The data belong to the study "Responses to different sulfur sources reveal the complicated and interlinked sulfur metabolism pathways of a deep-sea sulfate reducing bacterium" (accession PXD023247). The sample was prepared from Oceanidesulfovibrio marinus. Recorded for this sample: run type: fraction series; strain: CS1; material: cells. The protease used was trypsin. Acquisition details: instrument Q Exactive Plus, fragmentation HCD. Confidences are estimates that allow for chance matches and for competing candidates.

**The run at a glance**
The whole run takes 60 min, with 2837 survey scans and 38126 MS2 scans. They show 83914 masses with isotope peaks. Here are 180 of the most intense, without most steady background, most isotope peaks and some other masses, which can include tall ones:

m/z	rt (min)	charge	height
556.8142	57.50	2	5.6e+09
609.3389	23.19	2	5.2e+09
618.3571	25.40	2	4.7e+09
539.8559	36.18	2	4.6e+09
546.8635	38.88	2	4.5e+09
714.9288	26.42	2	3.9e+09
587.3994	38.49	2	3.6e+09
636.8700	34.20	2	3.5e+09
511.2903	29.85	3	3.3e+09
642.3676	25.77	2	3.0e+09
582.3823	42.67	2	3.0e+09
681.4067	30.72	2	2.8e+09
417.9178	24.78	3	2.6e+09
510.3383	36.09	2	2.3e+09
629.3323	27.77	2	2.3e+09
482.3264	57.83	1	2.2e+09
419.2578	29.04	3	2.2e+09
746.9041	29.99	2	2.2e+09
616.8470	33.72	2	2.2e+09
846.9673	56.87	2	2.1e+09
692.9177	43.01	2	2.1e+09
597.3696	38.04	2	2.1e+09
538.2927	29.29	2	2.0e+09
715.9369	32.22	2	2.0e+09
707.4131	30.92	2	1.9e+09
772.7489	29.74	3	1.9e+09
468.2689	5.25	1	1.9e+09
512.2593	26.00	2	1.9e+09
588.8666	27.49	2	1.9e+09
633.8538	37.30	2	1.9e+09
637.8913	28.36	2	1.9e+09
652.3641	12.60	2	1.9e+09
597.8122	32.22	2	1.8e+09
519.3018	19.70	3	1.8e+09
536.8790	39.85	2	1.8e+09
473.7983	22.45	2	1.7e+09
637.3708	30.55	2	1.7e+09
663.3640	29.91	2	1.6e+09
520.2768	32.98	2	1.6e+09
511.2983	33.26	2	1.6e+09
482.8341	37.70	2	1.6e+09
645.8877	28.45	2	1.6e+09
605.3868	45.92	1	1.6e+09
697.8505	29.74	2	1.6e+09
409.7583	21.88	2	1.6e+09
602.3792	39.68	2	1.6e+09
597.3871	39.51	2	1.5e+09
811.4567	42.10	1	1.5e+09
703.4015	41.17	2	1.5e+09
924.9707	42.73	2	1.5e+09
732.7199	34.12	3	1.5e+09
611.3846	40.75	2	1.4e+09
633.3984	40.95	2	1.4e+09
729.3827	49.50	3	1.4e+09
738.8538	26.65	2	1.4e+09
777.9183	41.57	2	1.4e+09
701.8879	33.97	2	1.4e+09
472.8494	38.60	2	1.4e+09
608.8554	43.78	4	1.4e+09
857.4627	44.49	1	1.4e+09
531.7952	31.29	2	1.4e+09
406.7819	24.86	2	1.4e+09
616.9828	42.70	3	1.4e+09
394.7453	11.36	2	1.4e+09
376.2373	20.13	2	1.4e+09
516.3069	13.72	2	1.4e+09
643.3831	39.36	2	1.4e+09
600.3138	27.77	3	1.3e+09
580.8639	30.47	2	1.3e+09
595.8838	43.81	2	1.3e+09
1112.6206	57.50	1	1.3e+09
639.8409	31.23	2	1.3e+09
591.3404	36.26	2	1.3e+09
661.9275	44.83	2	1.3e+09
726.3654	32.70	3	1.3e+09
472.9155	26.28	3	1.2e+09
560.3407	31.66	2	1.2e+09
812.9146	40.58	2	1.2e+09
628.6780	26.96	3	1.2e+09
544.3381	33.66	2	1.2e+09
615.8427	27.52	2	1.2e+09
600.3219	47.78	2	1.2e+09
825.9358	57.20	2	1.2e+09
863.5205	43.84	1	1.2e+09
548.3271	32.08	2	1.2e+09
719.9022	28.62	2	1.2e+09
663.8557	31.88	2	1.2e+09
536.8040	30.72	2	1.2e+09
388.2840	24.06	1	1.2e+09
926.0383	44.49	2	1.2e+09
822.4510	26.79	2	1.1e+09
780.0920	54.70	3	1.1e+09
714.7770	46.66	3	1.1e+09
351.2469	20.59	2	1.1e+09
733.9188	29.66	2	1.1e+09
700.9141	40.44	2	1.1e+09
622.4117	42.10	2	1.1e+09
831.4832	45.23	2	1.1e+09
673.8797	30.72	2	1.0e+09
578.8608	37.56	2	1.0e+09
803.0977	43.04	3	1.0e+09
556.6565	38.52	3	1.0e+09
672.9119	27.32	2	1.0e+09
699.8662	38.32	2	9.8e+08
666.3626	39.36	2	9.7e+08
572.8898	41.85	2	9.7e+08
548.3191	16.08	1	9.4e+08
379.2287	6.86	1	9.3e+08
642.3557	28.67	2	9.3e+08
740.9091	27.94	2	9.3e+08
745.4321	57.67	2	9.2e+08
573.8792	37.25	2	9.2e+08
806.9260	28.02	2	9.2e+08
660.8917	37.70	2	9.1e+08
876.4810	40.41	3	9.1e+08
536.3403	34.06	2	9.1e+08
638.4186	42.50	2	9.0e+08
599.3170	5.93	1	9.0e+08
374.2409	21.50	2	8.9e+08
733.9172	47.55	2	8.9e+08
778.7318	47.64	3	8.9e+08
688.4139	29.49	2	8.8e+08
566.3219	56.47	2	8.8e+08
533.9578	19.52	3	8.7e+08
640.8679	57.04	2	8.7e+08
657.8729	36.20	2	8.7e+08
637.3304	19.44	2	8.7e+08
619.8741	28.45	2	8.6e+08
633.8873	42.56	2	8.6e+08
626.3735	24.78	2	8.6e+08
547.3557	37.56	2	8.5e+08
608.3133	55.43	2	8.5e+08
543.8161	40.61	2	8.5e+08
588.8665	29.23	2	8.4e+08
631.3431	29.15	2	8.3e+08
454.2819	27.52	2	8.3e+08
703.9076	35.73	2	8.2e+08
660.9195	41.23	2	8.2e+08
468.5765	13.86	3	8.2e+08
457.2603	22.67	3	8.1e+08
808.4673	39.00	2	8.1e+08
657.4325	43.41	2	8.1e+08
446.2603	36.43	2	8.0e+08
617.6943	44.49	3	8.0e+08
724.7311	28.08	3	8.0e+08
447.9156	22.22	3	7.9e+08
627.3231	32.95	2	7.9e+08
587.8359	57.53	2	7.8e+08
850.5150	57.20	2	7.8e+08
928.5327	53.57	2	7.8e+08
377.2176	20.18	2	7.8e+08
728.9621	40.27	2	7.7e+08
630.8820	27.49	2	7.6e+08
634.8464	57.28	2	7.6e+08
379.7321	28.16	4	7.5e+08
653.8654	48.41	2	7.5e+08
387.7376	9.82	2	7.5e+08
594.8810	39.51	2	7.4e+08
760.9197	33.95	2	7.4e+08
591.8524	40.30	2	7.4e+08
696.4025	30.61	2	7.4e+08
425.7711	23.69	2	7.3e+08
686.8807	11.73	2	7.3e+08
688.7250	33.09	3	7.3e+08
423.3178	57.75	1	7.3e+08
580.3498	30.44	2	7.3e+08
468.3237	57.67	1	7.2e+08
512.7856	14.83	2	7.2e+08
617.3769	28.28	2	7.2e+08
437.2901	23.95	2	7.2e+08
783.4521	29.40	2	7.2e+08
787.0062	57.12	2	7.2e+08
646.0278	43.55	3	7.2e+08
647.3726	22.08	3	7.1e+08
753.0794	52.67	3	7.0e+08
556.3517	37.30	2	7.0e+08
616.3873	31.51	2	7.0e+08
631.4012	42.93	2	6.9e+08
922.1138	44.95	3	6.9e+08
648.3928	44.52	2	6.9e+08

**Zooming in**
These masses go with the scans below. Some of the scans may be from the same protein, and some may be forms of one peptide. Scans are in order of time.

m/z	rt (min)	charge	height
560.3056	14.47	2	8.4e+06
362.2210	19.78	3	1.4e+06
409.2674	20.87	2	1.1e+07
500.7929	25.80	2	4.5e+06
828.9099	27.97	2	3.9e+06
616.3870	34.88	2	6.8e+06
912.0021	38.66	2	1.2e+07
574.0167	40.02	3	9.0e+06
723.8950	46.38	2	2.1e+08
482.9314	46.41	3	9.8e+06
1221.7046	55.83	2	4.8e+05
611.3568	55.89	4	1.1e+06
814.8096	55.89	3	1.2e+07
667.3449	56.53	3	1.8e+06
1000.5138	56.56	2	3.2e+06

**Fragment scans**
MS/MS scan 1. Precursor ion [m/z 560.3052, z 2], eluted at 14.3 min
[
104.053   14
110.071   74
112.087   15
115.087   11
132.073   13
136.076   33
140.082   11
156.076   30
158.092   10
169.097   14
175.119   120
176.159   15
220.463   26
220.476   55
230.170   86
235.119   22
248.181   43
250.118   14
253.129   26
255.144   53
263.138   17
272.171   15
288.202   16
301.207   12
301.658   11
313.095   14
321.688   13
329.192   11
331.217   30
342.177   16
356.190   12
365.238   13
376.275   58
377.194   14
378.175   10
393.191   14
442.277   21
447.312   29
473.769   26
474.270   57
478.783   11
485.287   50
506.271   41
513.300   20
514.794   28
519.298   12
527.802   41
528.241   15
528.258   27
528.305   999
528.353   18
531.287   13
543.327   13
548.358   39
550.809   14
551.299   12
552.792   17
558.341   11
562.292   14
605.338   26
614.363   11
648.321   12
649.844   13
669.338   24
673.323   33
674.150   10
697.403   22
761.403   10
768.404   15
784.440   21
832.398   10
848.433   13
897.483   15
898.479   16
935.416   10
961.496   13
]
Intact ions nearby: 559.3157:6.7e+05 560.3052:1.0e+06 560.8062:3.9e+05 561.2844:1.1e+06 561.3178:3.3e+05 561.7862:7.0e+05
Matches:
- (tmt)-EM(ox)AALSPR	very likely
Protein: Riboflavin biosynthesis protein (DQK91_03185, A0A6M4XED9)
Fragment matches: 528.31 = precursor-64^2+, 175.12 = y(1), 230.17 = intact tag, 255.14 = y(2)-17, 331.22 = a(1), 697.40 = b(5)-64, 784.44 = b(6)-64, 342.18 = y(3)-17, 112.09 = imm. R-17, 272.17 = y(2), 104.05 = imm. M, 543.33 = y(5), 848.43 = b(6), 551.30 = precursor-18^2+, 648.32 = b(4), 614.36 = y(6), 761.40 = b(5), 158.09 = y(1)-17

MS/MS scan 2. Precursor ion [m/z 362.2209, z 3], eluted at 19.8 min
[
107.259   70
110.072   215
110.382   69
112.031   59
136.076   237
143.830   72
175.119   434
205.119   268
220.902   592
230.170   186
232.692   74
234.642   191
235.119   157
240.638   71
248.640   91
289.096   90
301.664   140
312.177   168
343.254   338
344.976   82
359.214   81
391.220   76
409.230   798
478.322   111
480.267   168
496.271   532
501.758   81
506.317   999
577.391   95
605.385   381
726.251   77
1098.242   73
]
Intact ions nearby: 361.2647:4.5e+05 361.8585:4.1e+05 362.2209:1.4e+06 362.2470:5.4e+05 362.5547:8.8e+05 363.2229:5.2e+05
Matches:
- (tmt)-LYVAPHR	near certain
Protein: Aminotransferase class V-fold PLP-dependent enzyme (E8L03_05580, A0ABX6NCW0)
Fragment matches: 506.32 = b(2), 409.23 = y(3), 175.12 = y(1), 605.39 = b(3), 343.25 = b(1), 205.12 = y(3)^2+, 136.08 = imm. Y, 110.07 = imm. H, 230.17 = intact tag, 480.27 = y(4), 312.18 = y(2), 235.12 = internal PH, 478.32 = a(2), 577.39 = a(3), 391.22 = y(3)-18, 240.64 = y(4)^2+

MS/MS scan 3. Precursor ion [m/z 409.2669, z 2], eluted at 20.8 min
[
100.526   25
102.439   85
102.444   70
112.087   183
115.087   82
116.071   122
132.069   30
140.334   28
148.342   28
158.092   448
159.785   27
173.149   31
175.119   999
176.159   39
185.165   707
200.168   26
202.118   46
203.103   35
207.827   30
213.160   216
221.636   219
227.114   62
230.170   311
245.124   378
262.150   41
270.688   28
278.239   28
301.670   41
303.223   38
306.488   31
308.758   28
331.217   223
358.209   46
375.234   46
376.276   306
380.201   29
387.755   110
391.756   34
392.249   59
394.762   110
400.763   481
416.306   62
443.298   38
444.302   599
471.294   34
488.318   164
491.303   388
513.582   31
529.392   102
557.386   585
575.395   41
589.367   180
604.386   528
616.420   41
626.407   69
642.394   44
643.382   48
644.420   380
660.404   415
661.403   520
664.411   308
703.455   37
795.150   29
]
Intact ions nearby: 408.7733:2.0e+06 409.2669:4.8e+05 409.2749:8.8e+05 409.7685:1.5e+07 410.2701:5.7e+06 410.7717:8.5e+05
Matches: not identified

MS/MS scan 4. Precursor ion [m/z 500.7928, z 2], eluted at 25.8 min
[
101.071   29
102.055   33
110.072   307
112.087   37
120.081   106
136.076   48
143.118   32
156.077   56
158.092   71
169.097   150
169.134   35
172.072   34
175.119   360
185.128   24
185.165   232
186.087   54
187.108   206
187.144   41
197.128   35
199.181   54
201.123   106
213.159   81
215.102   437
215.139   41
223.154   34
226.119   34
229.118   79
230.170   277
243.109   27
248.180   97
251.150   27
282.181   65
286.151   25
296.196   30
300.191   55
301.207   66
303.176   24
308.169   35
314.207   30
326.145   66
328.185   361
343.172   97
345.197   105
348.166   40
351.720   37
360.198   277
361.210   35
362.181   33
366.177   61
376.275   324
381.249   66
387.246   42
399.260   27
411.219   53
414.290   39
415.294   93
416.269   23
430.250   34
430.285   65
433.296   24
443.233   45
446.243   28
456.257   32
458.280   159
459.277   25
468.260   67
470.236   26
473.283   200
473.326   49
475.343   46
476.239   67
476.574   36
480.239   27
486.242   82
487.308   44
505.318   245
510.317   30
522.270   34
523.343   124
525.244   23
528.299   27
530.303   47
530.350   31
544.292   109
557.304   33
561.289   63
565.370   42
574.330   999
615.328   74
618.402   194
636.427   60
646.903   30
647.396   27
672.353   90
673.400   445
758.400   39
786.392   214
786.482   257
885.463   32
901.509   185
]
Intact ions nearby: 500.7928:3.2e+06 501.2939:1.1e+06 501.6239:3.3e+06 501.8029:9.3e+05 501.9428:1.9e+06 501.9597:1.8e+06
Matches:
- VDLVTIGQR	near certain
Protein: Aminotransferase class V-fold PLP-dependent enzyme (E8L03_05580, A0ABX6NCW0)
Fragment matches: 574.33 = y(5), 673.40 = y(6), 215.10 = b(2), 328.19 = b(3), 175.12 = y(1), 360.20 = y(3), 786.48 = y(7), 185.17 = internal LV-28, 187.11 = a(2), 473.28 = y(4), 901.51 = y(8), 201.12 = internal VT, 343.17 = y(3)-17, 213.16 = internal LV, 229.12 = internal DL, 158.09 = y(1)-17, 300.19 = a(3), 186.09 = internal GQ, 187.14 = internal TI-28, 215.14 = internal TI, 112.09 = imm. R-17, 197.13 = internal TI-18, 557.30 = y(5)-17, 456.26 = y(4)-17, 314.21 = internal LVT, 296.20 = internal LVT-18, 101.07 = imm. Q, 528.30 = b(5), 286.15 = y(2)-17, 303.18 = y(2)

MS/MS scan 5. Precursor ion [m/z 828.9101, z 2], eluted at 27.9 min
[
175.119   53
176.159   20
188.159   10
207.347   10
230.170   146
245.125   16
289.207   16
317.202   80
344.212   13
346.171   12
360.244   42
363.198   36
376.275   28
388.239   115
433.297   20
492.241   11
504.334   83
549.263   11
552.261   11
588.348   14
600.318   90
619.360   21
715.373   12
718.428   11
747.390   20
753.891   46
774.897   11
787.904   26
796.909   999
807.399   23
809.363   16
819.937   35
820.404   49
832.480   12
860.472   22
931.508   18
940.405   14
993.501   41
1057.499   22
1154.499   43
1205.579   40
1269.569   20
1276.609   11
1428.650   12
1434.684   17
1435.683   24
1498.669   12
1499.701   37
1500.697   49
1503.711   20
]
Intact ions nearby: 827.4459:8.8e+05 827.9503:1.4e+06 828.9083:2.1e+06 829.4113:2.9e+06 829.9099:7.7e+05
Matches:
- (tmt)-SAPDFIASM(ox)ETSR	near certain
Protein: Aminotransferase class V-fold PLP-dependent enzyme (E8L03_05580, A0ABX6NCW0)
Fragment matches: 796.91 = precursor-64^2+, 230.17 = intact tag, 388.24 = b(2), 600.32 = b(4), 317.20 = b(1), 175.12 = y(1), 360.24 = a(2), 993.50 = y(9)-64, 1205.58 = y(11)-64, 363.20 = y(3), 1057.50 = y(9), 860.47 = b(6), 1269.57 = y(11), 747.39 = b(5), 931.51 = b(7), 289.21 = a(1), 245.13 = y(2)-17, 346.17 = y(3)-17, 832.48 = a(6), 492.24 = y(4), 1276.61 = b(10)-18

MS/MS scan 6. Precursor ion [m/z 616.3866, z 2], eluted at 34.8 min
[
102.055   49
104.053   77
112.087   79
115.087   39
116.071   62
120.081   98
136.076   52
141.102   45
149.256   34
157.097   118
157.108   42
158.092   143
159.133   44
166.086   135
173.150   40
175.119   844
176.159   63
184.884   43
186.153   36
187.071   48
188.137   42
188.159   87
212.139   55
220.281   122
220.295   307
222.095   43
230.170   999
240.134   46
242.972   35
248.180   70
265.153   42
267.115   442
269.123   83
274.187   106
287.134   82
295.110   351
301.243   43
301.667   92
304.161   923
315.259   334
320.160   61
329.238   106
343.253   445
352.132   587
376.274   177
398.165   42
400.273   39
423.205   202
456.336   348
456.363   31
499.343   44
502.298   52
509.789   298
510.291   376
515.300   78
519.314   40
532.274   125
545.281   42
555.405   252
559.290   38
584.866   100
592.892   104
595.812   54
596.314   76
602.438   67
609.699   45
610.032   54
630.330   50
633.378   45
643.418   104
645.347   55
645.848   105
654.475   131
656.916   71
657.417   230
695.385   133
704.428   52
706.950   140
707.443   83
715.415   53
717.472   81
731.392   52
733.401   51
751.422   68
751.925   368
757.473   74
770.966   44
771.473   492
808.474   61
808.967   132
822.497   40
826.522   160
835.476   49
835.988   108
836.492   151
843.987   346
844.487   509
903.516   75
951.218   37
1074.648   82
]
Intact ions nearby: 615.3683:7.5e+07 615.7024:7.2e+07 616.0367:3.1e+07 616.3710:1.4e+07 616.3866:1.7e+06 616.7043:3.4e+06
Matches:
- (tmt)-VADDLIK(tmt)	toss-up
Protein: Uncharacterized protein (E8L03_16430, A0ABX6NJN4), if the peptide is right
Fragment matches: 230.17 = intact tag, 376.27 = y(1), 329.24 = b(1), 717.47 = y(4), 515.30 = b(3), 602.44 = y(3), 630.33 = b(4), 301.24 = a(1), 400.27 = b(2)

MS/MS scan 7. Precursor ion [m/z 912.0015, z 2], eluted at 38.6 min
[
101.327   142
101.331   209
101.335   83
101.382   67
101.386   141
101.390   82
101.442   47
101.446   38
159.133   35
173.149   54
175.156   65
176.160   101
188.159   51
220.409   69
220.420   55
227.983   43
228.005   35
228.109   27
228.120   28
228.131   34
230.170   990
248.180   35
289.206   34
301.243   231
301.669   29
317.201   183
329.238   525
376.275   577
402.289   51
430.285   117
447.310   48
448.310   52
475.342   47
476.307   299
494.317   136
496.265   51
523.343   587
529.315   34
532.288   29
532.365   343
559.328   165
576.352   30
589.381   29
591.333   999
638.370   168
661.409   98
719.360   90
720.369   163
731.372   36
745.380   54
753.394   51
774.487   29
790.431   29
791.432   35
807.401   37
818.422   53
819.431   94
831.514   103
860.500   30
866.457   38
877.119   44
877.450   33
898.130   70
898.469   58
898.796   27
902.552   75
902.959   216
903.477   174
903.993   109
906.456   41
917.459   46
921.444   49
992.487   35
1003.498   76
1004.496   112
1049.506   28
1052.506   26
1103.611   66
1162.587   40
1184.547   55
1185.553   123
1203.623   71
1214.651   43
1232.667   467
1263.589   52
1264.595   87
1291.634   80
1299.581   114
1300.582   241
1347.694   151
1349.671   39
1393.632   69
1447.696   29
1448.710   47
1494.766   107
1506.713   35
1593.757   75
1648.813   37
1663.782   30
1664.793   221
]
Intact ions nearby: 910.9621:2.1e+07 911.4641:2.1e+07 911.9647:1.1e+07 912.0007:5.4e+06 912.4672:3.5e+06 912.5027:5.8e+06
Matches: unassigned
Some peaks fit a peptide that may have been co-isolated: (tmt)-SLEC(cam)VSYDDFK(tmt) (2+), giving 376.28 = y(1), 430.29 = b(2), 523.34 = y(2), 559.33 = b(3), 638.37 = y(3), 719.36 = b(4), 753.39 = y(4), 1003.50 = y(6)

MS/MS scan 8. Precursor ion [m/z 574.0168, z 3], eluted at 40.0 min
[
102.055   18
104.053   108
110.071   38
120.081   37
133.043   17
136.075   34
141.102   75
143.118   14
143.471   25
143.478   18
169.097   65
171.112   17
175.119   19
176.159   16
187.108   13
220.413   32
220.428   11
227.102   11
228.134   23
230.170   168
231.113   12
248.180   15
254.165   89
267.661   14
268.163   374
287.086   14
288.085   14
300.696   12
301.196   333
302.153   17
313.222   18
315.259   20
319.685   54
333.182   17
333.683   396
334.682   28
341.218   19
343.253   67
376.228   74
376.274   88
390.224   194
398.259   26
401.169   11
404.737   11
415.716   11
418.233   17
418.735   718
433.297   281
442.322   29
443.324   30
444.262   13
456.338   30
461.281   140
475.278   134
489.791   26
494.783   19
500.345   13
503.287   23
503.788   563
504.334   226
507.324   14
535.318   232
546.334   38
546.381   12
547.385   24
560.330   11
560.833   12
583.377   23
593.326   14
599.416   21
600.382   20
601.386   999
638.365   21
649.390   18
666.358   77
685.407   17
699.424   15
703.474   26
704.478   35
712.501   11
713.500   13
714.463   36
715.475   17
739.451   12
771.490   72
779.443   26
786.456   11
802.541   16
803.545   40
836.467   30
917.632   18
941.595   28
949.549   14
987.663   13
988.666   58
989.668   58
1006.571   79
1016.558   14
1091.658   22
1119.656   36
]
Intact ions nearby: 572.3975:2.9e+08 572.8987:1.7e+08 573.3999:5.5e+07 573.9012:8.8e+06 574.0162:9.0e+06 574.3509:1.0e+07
Matches:
- (tmt)-APHMLGLGLPAGK(tmt)	near certain
Protein: Aminotransferase class V-fold PLP-dependent enzyme (E8L03_05580, A0ABX6NCW0)
Fragment matches: 601.39 = y(4), 418.74 = b(6)^2+, 503.79 = b(8)^2+, 333.68 = b(4)^2+, 268.16 = b(3)^2+, 301.20 = y(4)^2+, 433.30 = y(2), 535.32 = b(3), 504.33 = y(3), 390.22 = b(5)^2+, 230.17 = intact tag, 475.28 = b(7)^2+, 104.05 = imm. M, 376.27 = y(1), 1006.57 = b(8), 666.36 = b(4), 141.10 = internal PA-28, 771.49 = y(6), 169.10 = internal PA, 110.07 = imm. H, 1119.66 = b(9), 714.46 = y(5), 836.47 = b(6), 941.60 = y(8), 779.44 = b(5), 398.26 = b(2), 228.13 = internal GLG, 583.38 = y(4)-18, 1091.66 = a(9), 638.37 = a(4), 494.78 = b(8)-18^2+, 341.22 = internal LGLG, 302.15 = internal MLG, 171.11 = internal LG, 507.32 = a(3), 949.55 = b(7), 143.12 = internal LG-28, 560.83 = b(9)^2+ isotope, 560.33 = b(9)^2+

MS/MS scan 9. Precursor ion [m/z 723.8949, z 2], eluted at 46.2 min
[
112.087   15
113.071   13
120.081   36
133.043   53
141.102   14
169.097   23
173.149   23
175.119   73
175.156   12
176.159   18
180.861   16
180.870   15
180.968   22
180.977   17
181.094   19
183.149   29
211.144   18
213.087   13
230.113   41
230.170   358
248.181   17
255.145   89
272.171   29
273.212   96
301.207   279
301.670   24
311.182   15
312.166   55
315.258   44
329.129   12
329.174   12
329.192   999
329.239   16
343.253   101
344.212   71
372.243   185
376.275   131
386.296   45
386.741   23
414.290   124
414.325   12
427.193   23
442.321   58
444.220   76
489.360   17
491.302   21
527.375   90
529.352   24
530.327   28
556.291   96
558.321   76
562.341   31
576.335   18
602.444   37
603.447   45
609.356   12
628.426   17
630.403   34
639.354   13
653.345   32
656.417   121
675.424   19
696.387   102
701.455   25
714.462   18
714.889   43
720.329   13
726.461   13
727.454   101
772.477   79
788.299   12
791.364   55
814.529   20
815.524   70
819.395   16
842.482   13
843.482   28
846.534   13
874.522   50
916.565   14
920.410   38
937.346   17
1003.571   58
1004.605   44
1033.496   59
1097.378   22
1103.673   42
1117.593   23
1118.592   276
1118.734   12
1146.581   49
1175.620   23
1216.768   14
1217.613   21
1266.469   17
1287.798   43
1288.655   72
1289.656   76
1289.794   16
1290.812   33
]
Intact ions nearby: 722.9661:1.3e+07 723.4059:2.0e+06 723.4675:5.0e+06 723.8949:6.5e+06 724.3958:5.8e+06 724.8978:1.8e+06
Matches:
- (tmt)-AILEAFEDGPR	near certain
Protein: Aminotransferase class V-fold PLP-dependent enzyme (E8L03_05580, A0ABX6NCW0)
Fragment matches: 329.19 = y(3), 230.17 = intact tag, 301.21 = b(1), 1118.59 = b(8), 414.29 = b(2), 656.42 = b(4), 727.45 = b(5), 273.21 = a(1), 527.38 = b(3), 255.15 = y(2)-17, 444.22 = y(4), 175.12 = y(1), 1033.50 = y(9), 1003.57 = b(7), 312.17 = y(3)-17, 791.36 = y(7), 874.52 = b(6), 1146.58 = y(10), 386.30 = a(2), 714.89 = precursor-18^2+, 920.41 = y(8), 120.08 = imm. F, 272.17 = y(2), 427.19 = y(4)-17, 1175.62 = b(9), 628.43 = a(4), 311.18 = y(3)-18, 112.09 = imm. R-17, 720.33 = y(6)
Apparently also in the isolation window: (tmt)-LVSTPDLLK(tmt) (2+), giving 376.28 = y(1), 442.32 = b(2), 489.36 = y(2), 529.35 = b(3), 602.44 = y(3), 630.40 = b(4), 842.48 = b(6)

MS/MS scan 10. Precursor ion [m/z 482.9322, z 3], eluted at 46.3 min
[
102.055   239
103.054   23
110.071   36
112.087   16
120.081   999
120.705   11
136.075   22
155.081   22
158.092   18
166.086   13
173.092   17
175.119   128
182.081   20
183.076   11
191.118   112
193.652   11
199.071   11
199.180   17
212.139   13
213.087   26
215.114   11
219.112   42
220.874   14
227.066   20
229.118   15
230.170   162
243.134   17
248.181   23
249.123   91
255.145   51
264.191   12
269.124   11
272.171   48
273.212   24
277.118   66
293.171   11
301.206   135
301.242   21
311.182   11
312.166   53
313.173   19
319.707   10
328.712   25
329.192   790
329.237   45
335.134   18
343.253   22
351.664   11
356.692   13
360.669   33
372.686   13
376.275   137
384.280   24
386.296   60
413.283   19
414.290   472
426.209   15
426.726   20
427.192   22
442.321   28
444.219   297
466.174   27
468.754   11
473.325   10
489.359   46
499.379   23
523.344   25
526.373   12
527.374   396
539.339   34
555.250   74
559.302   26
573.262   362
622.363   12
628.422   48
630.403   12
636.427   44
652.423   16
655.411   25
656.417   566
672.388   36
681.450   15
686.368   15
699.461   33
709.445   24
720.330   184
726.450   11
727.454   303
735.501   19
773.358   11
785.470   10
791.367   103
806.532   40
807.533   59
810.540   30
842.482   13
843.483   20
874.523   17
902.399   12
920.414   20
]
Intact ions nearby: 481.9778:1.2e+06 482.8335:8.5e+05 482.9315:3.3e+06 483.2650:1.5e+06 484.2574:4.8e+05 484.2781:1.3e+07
Same neutral mass as scan 9, in a different charge state and at about the same time. Shared peaks include scan 9's b(6), y(1), y(2), y(3), y(4), y(6), y(7) and y(8).
Matches:
- (tmt)-AILEAFEDGPR	near certain
Protein: Aminotransferase class V-fold PLP-dependent enzyme (E8L03_05580, A0ABX6NCW0)
Fragment matches: 120.08 = imm. F, 329.19 = y(3), 656.42 = b(4), 414.29 = b(2), 527.37 = b(3), 573.26 = y(5), 727.45 = b(5), 444.22 = y(4), 102.06 = imm. E, 720.33 = y(6), 230.17 = intact tag, 301.21 = b(1), 175.12 = y(1), 191.12 = internal AF-28, 791.37 = y(7), 249.12 = internal FE-28, 555.25 = y(5)-18, 277.12 = internal FE, 386.30 = a(2), 312.17 = y(3)-17, 255.15 = y(2)-17, 272.17 = y(2), 628.42 = a(4), 219.11 = internal AF, 699.46 = a(5), 360.67 = y(6)^2+, 273.21 = a(1), 709.45 = b(5)-18, 499.38 = a(3), 155.08 = internal GP, 427.19 = y(4)-17, 920.41 = y(8), 158.09 = y(1)-17, 243.13 = internal LE, 874.52 = b(6), 112.09 = imm. R-17, 426.21 = y(4)-18, 902.40 = y(8)-18, 311.18 = y(3)-18, 773.36 = y(7)-18, 351.66 = y(6)-18^2+

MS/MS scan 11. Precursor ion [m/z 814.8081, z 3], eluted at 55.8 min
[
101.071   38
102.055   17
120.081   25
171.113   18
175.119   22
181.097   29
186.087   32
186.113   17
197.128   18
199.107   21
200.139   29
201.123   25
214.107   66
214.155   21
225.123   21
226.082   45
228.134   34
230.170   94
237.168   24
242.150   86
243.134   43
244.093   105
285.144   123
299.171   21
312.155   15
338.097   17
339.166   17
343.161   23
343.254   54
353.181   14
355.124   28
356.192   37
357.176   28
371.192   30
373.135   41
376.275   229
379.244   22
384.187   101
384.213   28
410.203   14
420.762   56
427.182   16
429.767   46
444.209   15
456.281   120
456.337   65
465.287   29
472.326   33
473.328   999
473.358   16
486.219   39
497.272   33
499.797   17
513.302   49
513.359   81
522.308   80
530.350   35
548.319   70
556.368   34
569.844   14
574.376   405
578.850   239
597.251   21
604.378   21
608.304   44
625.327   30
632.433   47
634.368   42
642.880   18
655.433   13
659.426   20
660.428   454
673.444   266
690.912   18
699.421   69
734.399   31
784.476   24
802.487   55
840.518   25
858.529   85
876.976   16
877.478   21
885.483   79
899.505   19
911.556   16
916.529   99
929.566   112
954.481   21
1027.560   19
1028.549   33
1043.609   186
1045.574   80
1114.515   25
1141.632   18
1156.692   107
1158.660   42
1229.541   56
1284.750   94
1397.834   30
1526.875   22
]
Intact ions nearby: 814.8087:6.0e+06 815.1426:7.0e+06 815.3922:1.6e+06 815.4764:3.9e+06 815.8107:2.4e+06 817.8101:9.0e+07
Matches:
- (tmt)-LLGFPTANLQLENEVTPK(tmt)	near certain
Protein: Riboflavin biosynthesis protein (DQK91_03185, A0A6M4XED9)
Fragment matches: 473.33 = y(2), 660.43 = b(4), 574.38 = y(3), 673.44 = y(4), 376.28 = y(1), 1043.61 = b(8), 929.57 = b(7), 1156.69 = b(9), 244.09 = internal EN, 384.19 = internal PTAN, 916.53 = y(6), 1284.75 = b(10), 230.17 = intact tag, 242.15 = internal LQ, 858.53 = b(6), 513.36 = b(3), 1045.57 = y(7), 456.34 = b(2), 802.49 = y(5), 343.25 = b(1), 632.43 = a(4), 226.08 = internal EN-18, 243.13 = internal LE, 1158.66 = y(8), 373.14 = internal ENE, 486.22 = internal LENE, 101.07 = imm. Q, 356.19 = internal NLQ, 228.13 = internal NL, 556.37 = y(3)-18, 1028.55 = y(7)-17, 497.27 = internal PTANL, 186.09 = internal AN, 371.19 = internal QLE, 625.33 = internal PTANLQ, 1397.83 = b(11), 200.14 = internal NL-28, 181.10 = internal PT-18, 357.18 = internal LEN, 355.12 = internal ENE-18, 201.12 = internal VT, 120.08 = imm. F, 840.52 = b(6)-18, 237.17 = y(2)^2+, 784.48 = y(5)-18, 343.16 = internal NEV, 1526.88 = b(12), 225.12 = internal LE-18, 214.16 = internal LQ-28, 299.17 = internal ANL, 199.11 = internal PT, 1027.56 = y(7)-18, 899.51 = y(6)-17, 171.11 = internal LG, 1141.63 = y(8)-17, 102.06 = imm. E, 339.17 = internal LEN-18, 911.56 = b(7)-18, 444.21 = internal NEVT, 353.18 = internal QLE-18, 655.43 = y(4)-18

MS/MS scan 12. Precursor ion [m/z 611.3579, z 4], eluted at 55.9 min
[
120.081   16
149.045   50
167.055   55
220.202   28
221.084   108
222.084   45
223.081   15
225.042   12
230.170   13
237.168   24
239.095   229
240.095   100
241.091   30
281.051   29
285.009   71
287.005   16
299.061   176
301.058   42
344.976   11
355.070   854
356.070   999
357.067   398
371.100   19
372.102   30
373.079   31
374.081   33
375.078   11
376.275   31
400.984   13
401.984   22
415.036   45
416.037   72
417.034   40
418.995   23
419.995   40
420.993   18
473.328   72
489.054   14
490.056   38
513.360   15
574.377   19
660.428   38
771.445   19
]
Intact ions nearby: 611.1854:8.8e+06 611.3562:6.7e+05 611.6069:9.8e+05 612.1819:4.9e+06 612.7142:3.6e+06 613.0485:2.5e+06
The same neutral mass as scan 11, at another charge and at about the same time. Recurring here: scan 11's b(3), b(4), y(1), y(2), y(2)^2+ and y(3).
Matches:
- (tmt)-LLGFPTANLQLENEVTPK(tmt)	very likely
Protein: Riboflavin biosynthesis protein (DQK91_03185, A0A6M4XED9)
Fragment matches: 473.33 = y(2), 660.43 = b(4), 376.28 = y(1), 237.17 = y(2)^2+, 574.38 = y(3), 120.08 = imm. F, 513.36 = b(3), 230.17 = intact tag

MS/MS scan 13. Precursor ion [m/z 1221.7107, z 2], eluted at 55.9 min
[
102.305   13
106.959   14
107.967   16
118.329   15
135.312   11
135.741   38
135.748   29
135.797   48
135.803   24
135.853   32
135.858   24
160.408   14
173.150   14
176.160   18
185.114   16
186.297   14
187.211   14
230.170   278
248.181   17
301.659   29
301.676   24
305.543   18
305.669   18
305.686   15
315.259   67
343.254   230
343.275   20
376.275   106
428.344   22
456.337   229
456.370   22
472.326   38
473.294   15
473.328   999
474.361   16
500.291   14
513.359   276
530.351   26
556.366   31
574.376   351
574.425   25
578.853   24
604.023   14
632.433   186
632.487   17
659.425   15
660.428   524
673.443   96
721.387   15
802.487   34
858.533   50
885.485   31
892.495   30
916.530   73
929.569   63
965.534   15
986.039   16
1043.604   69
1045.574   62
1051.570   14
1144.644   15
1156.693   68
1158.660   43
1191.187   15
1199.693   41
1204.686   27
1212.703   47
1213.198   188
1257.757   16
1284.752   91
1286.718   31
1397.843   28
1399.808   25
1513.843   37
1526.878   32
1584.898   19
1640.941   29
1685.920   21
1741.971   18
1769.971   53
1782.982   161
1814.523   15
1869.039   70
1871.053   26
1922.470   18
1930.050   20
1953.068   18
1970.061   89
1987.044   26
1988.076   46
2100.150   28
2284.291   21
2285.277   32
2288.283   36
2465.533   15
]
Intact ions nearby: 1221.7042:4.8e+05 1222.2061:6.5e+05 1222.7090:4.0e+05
Same neutral mass as scan 12, at another charge and at about the same time. Shared peaks include scan 12's b(3), b(4), y(1), y(2) and y(3).
Matches:
- (tmt)-LLGFPTANLQLENEVTPK(tmt)	near certain
Protein: Riboflavin biosynthesis protein (DQK91_03185, A0A6M4XED9)
Fragment matches: 473.33 = y(2), 660.43 = b(4), 574.38 = y(3), 230.17 = intact tag, 513.36 = b(3), 343.25 = b(1), 456.34 = b(2), 1213.20 = precursor-17^2+, 632.43 = a(4), 1782.98 = y(14), 376.28 = y(1), 673.44 = y(4), 1284.75 = b(10), 1970.06 = b(16), 916.53 = y(6), 1869.04 = b(15), 1043.60 = b(8), 1156.69 = b(9), 315.26 = a(1), 929.57 = b(7), 1045.57 = y(7), 1769.97 = b(14), 858.53 = b(6), 1212.70 = precursor-18^2+, 1158.66 = y(8), 1513.84 = y(11), 802.49 = y(5), 1526.88 = b(12), 1286.72 = y(9), 556.37 = y(3)-18, 1640.94 = b(13), 2100.15 = y(17), 1397.84 = b(11), 1987.04 = y(16), 1399.81 = y(10), 428.34 = a(2), 1685.92 = y(13), 1930.05 = y(15), 1584.90 = y(12), 1953.07 = b(16)-17, 1741.97 = a(14), 965.53 = y(15)^2+

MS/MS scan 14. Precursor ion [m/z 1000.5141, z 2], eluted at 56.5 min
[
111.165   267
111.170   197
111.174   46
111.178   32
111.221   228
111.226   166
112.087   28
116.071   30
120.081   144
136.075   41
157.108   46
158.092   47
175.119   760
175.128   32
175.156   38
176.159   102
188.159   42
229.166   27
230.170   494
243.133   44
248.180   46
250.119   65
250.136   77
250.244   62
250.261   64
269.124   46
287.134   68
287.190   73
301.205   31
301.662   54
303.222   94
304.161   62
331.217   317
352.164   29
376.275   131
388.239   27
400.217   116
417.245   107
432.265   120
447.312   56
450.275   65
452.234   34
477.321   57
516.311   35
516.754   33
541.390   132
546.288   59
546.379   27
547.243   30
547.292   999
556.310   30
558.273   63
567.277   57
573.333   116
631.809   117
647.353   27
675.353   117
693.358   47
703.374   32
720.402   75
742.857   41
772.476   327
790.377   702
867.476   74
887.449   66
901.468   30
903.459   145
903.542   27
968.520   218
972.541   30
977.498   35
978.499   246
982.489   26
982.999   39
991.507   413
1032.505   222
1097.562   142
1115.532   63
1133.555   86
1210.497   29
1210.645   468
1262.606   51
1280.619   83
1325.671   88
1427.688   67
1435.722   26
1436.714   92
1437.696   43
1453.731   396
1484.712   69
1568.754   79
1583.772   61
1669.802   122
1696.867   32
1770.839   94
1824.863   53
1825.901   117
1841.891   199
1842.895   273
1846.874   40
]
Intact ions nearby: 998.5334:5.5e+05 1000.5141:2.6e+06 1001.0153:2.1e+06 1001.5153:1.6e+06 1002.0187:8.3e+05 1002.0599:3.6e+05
Matches:
- (tmt)-TTDQDIETFFGVLER	near certain
Protein: Aminotransferase class V-fold PLP-dependent enzyme (E8L03_05580, A0ABX6NCW0)
Fragment matches: 547.29 = b(3), 175.12 = y(1), 790.38 = b(5), 230.17 = intact tag, 1210.65 = y(10), 991.51 = precursor-18^2+, 1453.73 = y(12), 331.22 = b(1), 1032.51 = b(7), 968.52 = y(8), 903.46 = b(6), 120.08 = imm. F, 1097.56 = y(9), 1669.80 = y(14), 432.27 = b(2), 675.35 = b(4), 1825.90 = b(14), 573.33 = y(5), 400.22 = y(3)-17, 417.25 = y(3), 303.22 = a(1), 1436.71 = y(12)-17, 1325.67 = y(11), 1133.56 = b(8), 1280.62 = b(9), 1568.75 = y(13), 720.40 = y(6), 867.48 = y(7), 1484.71 = b(11), 287.13 = y(2)-17, 1427.69 = b(10), 1115.53 = b(8)-18, 304.16 = y(2), 1583.77 = b(12), 1262.61 = b(9)-18, 158.09 = y(1)-17, 157.11 = y(1)-18, 243.13 = internal IE, 516.31 = y(4), 1696.87 = b(13), 703.37 = y(6)-17, 556.31 = y(5)-17, 352.16 = internal FFG, 112.09 = imm. R-17, 647.35 = a(4), 1435.72 = y(12)-18

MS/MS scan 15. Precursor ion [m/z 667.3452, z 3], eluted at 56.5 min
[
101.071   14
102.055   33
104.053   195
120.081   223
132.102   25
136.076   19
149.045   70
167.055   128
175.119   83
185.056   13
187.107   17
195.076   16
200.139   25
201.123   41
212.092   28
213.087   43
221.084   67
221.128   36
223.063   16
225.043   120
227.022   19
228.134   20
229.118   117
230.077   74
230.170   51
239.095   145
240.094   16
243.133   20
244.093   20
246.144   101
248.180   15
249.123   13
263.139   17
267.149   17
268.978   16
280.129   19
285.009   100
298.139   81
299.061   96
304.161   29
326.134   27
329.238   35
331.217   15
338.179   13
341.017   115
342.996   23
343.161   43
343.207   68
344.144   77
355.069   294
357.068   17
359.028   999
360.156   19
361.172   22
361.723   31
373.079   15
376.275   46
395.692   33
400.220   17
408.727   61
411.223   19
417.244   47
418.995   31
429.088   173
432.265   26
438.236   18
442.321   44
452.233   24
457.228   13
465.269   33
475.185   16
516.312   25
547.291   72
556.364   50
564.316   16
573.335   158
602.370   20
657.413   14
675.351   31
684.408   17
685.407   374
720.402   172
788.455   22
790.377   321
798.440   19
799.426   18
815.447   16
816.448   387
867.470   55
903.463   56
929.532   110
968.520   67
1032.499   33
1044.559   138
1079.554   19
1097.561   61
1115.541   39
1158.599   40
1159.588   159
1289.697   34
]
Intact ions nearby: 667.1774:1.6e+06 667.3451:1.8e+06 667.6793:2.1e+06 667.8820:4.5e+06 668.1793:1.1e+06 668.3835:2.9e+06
The same neutral mass as scan 14, in a different charge state and at about the same time. Recurring here: that scan's y(2), y(3), y(4), y(5), y(6), y(7), y(8) and y(9).
Matches:
- (tmt)-TTDQDIETFFGVLER	near certain
Protein: Aminotransferase class V-fold PLP-dependent enzyme (E8L03_05580, A0ABX6NCW0)
Fragment matches: 790.38 = b(5), 120.08 = imm. F, 720.40 = y(6), 573.34 = y(5), 175.12 = y(1), 547.29 = b(3), 968.52 = y(8), 1097.56 = y(9), 903.46 = b(6), 867.47 = y(7), 230.17 = intact tag, 417.24 = y(3), 1115.54 = b(8)-18, 102.06 = imm. E, 1032.50 = b(7), 675.35 = b(4), 304.16 = y(2), 432.27 = b(2), 516.31 = y(4), 1079.55 = y(9)-18, 400.22 = y(3)-17, 331.22 = b(1), 101.07 = imm. Q

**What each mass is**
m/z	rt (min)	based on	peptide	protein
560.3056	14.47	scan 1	(tmt)-EM(ox)AALSPR	Riboflavin biosynthesis protein (A0A6M4XED9)
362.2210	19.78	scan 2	(tmt)-LYVAPHR	Aminotransferase class V-fold PLP-dependent enzyme (A0ABX6NCW0)
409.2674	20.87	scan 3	no label	-
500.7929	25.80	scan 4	VDLVTIGQR	Aminotransferase class V-fold PLP-dependent enzyme (A0ABX6NCW0)
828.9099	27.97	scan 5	(tmt)-SAPDFIASM(ox)ETSR	Aminotransferase class V-fold PLP-dependent enzyme (A0ABX6NCW0)
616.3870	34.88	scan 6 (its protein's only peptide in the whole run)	(tmt)-VADDLIK(tmt) (only a guess)	Uncharacterized protein (A0ABX6NJN4), if the peptide is right (rests on one peptide)
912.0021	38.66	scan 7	no label	-
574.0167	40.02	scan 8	(tmt)-APHMLGLGLPAGK(tmt)	Aminotransferase class V-fold PLP-dependent enzyme (A0ABX6NCW0)
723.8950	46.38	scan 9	(tmt)-AILEAFEDGPR	Aminotransferase class V-fold PLP-dependent enzyme (A0ABX6NCW0)
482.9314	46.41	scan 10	(tmt)-AILEAFEDGPR	Aminotransferase class V-fold PLP-dependent enzyme (A0ABX6NCW0)
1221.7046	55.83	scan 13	(tmt)-LLGFPTANLQLENEVTPK(tmt)	Riboflavin biosynthesis protein (A0A6M4XED9)
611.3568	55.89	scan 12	(tmt)-LLGFPTANLQLENEVTPK(tmt)	Riboflavin biosynthesis protein (A0A6M4XED9)
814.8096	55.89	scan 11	(tmt)-LLGFPTANLQLENEVTPK(tmt)	Riboflavin biosynthesis protein (A0A6M4XED9)
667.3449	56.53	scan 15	(tmt)-TTDQDIETFFGVLER	Aminotransferase class V-fold PLP-dependent enzyme (A0ABX6NCW0)
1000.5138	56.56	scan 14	(tmt)-TTDQDIETFFGVLER	Aminotransferase class V-fold PLP-dependent enzyme (A0ABX6NCW0)

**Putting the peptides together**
- Scans 1, 11, 12 and 13: 2 peptides of Riboflavin biosynthesis protein (DQK91_03185, A0A6M4XED9). These scans cover residues 98-105 and 204-221 of its 313 residues.
- Scans 2, 4, 5, 8, 9, 10, 14 and 15: 6 peptides of Aminotransferase class V-fold PLP-dependent enzyme (E8L03_05580, A0ABX6NCW0). These scans cover residues 48-60, 138-148, 165-173, 221-227, 321-333 and 364-378 of its 381 residues.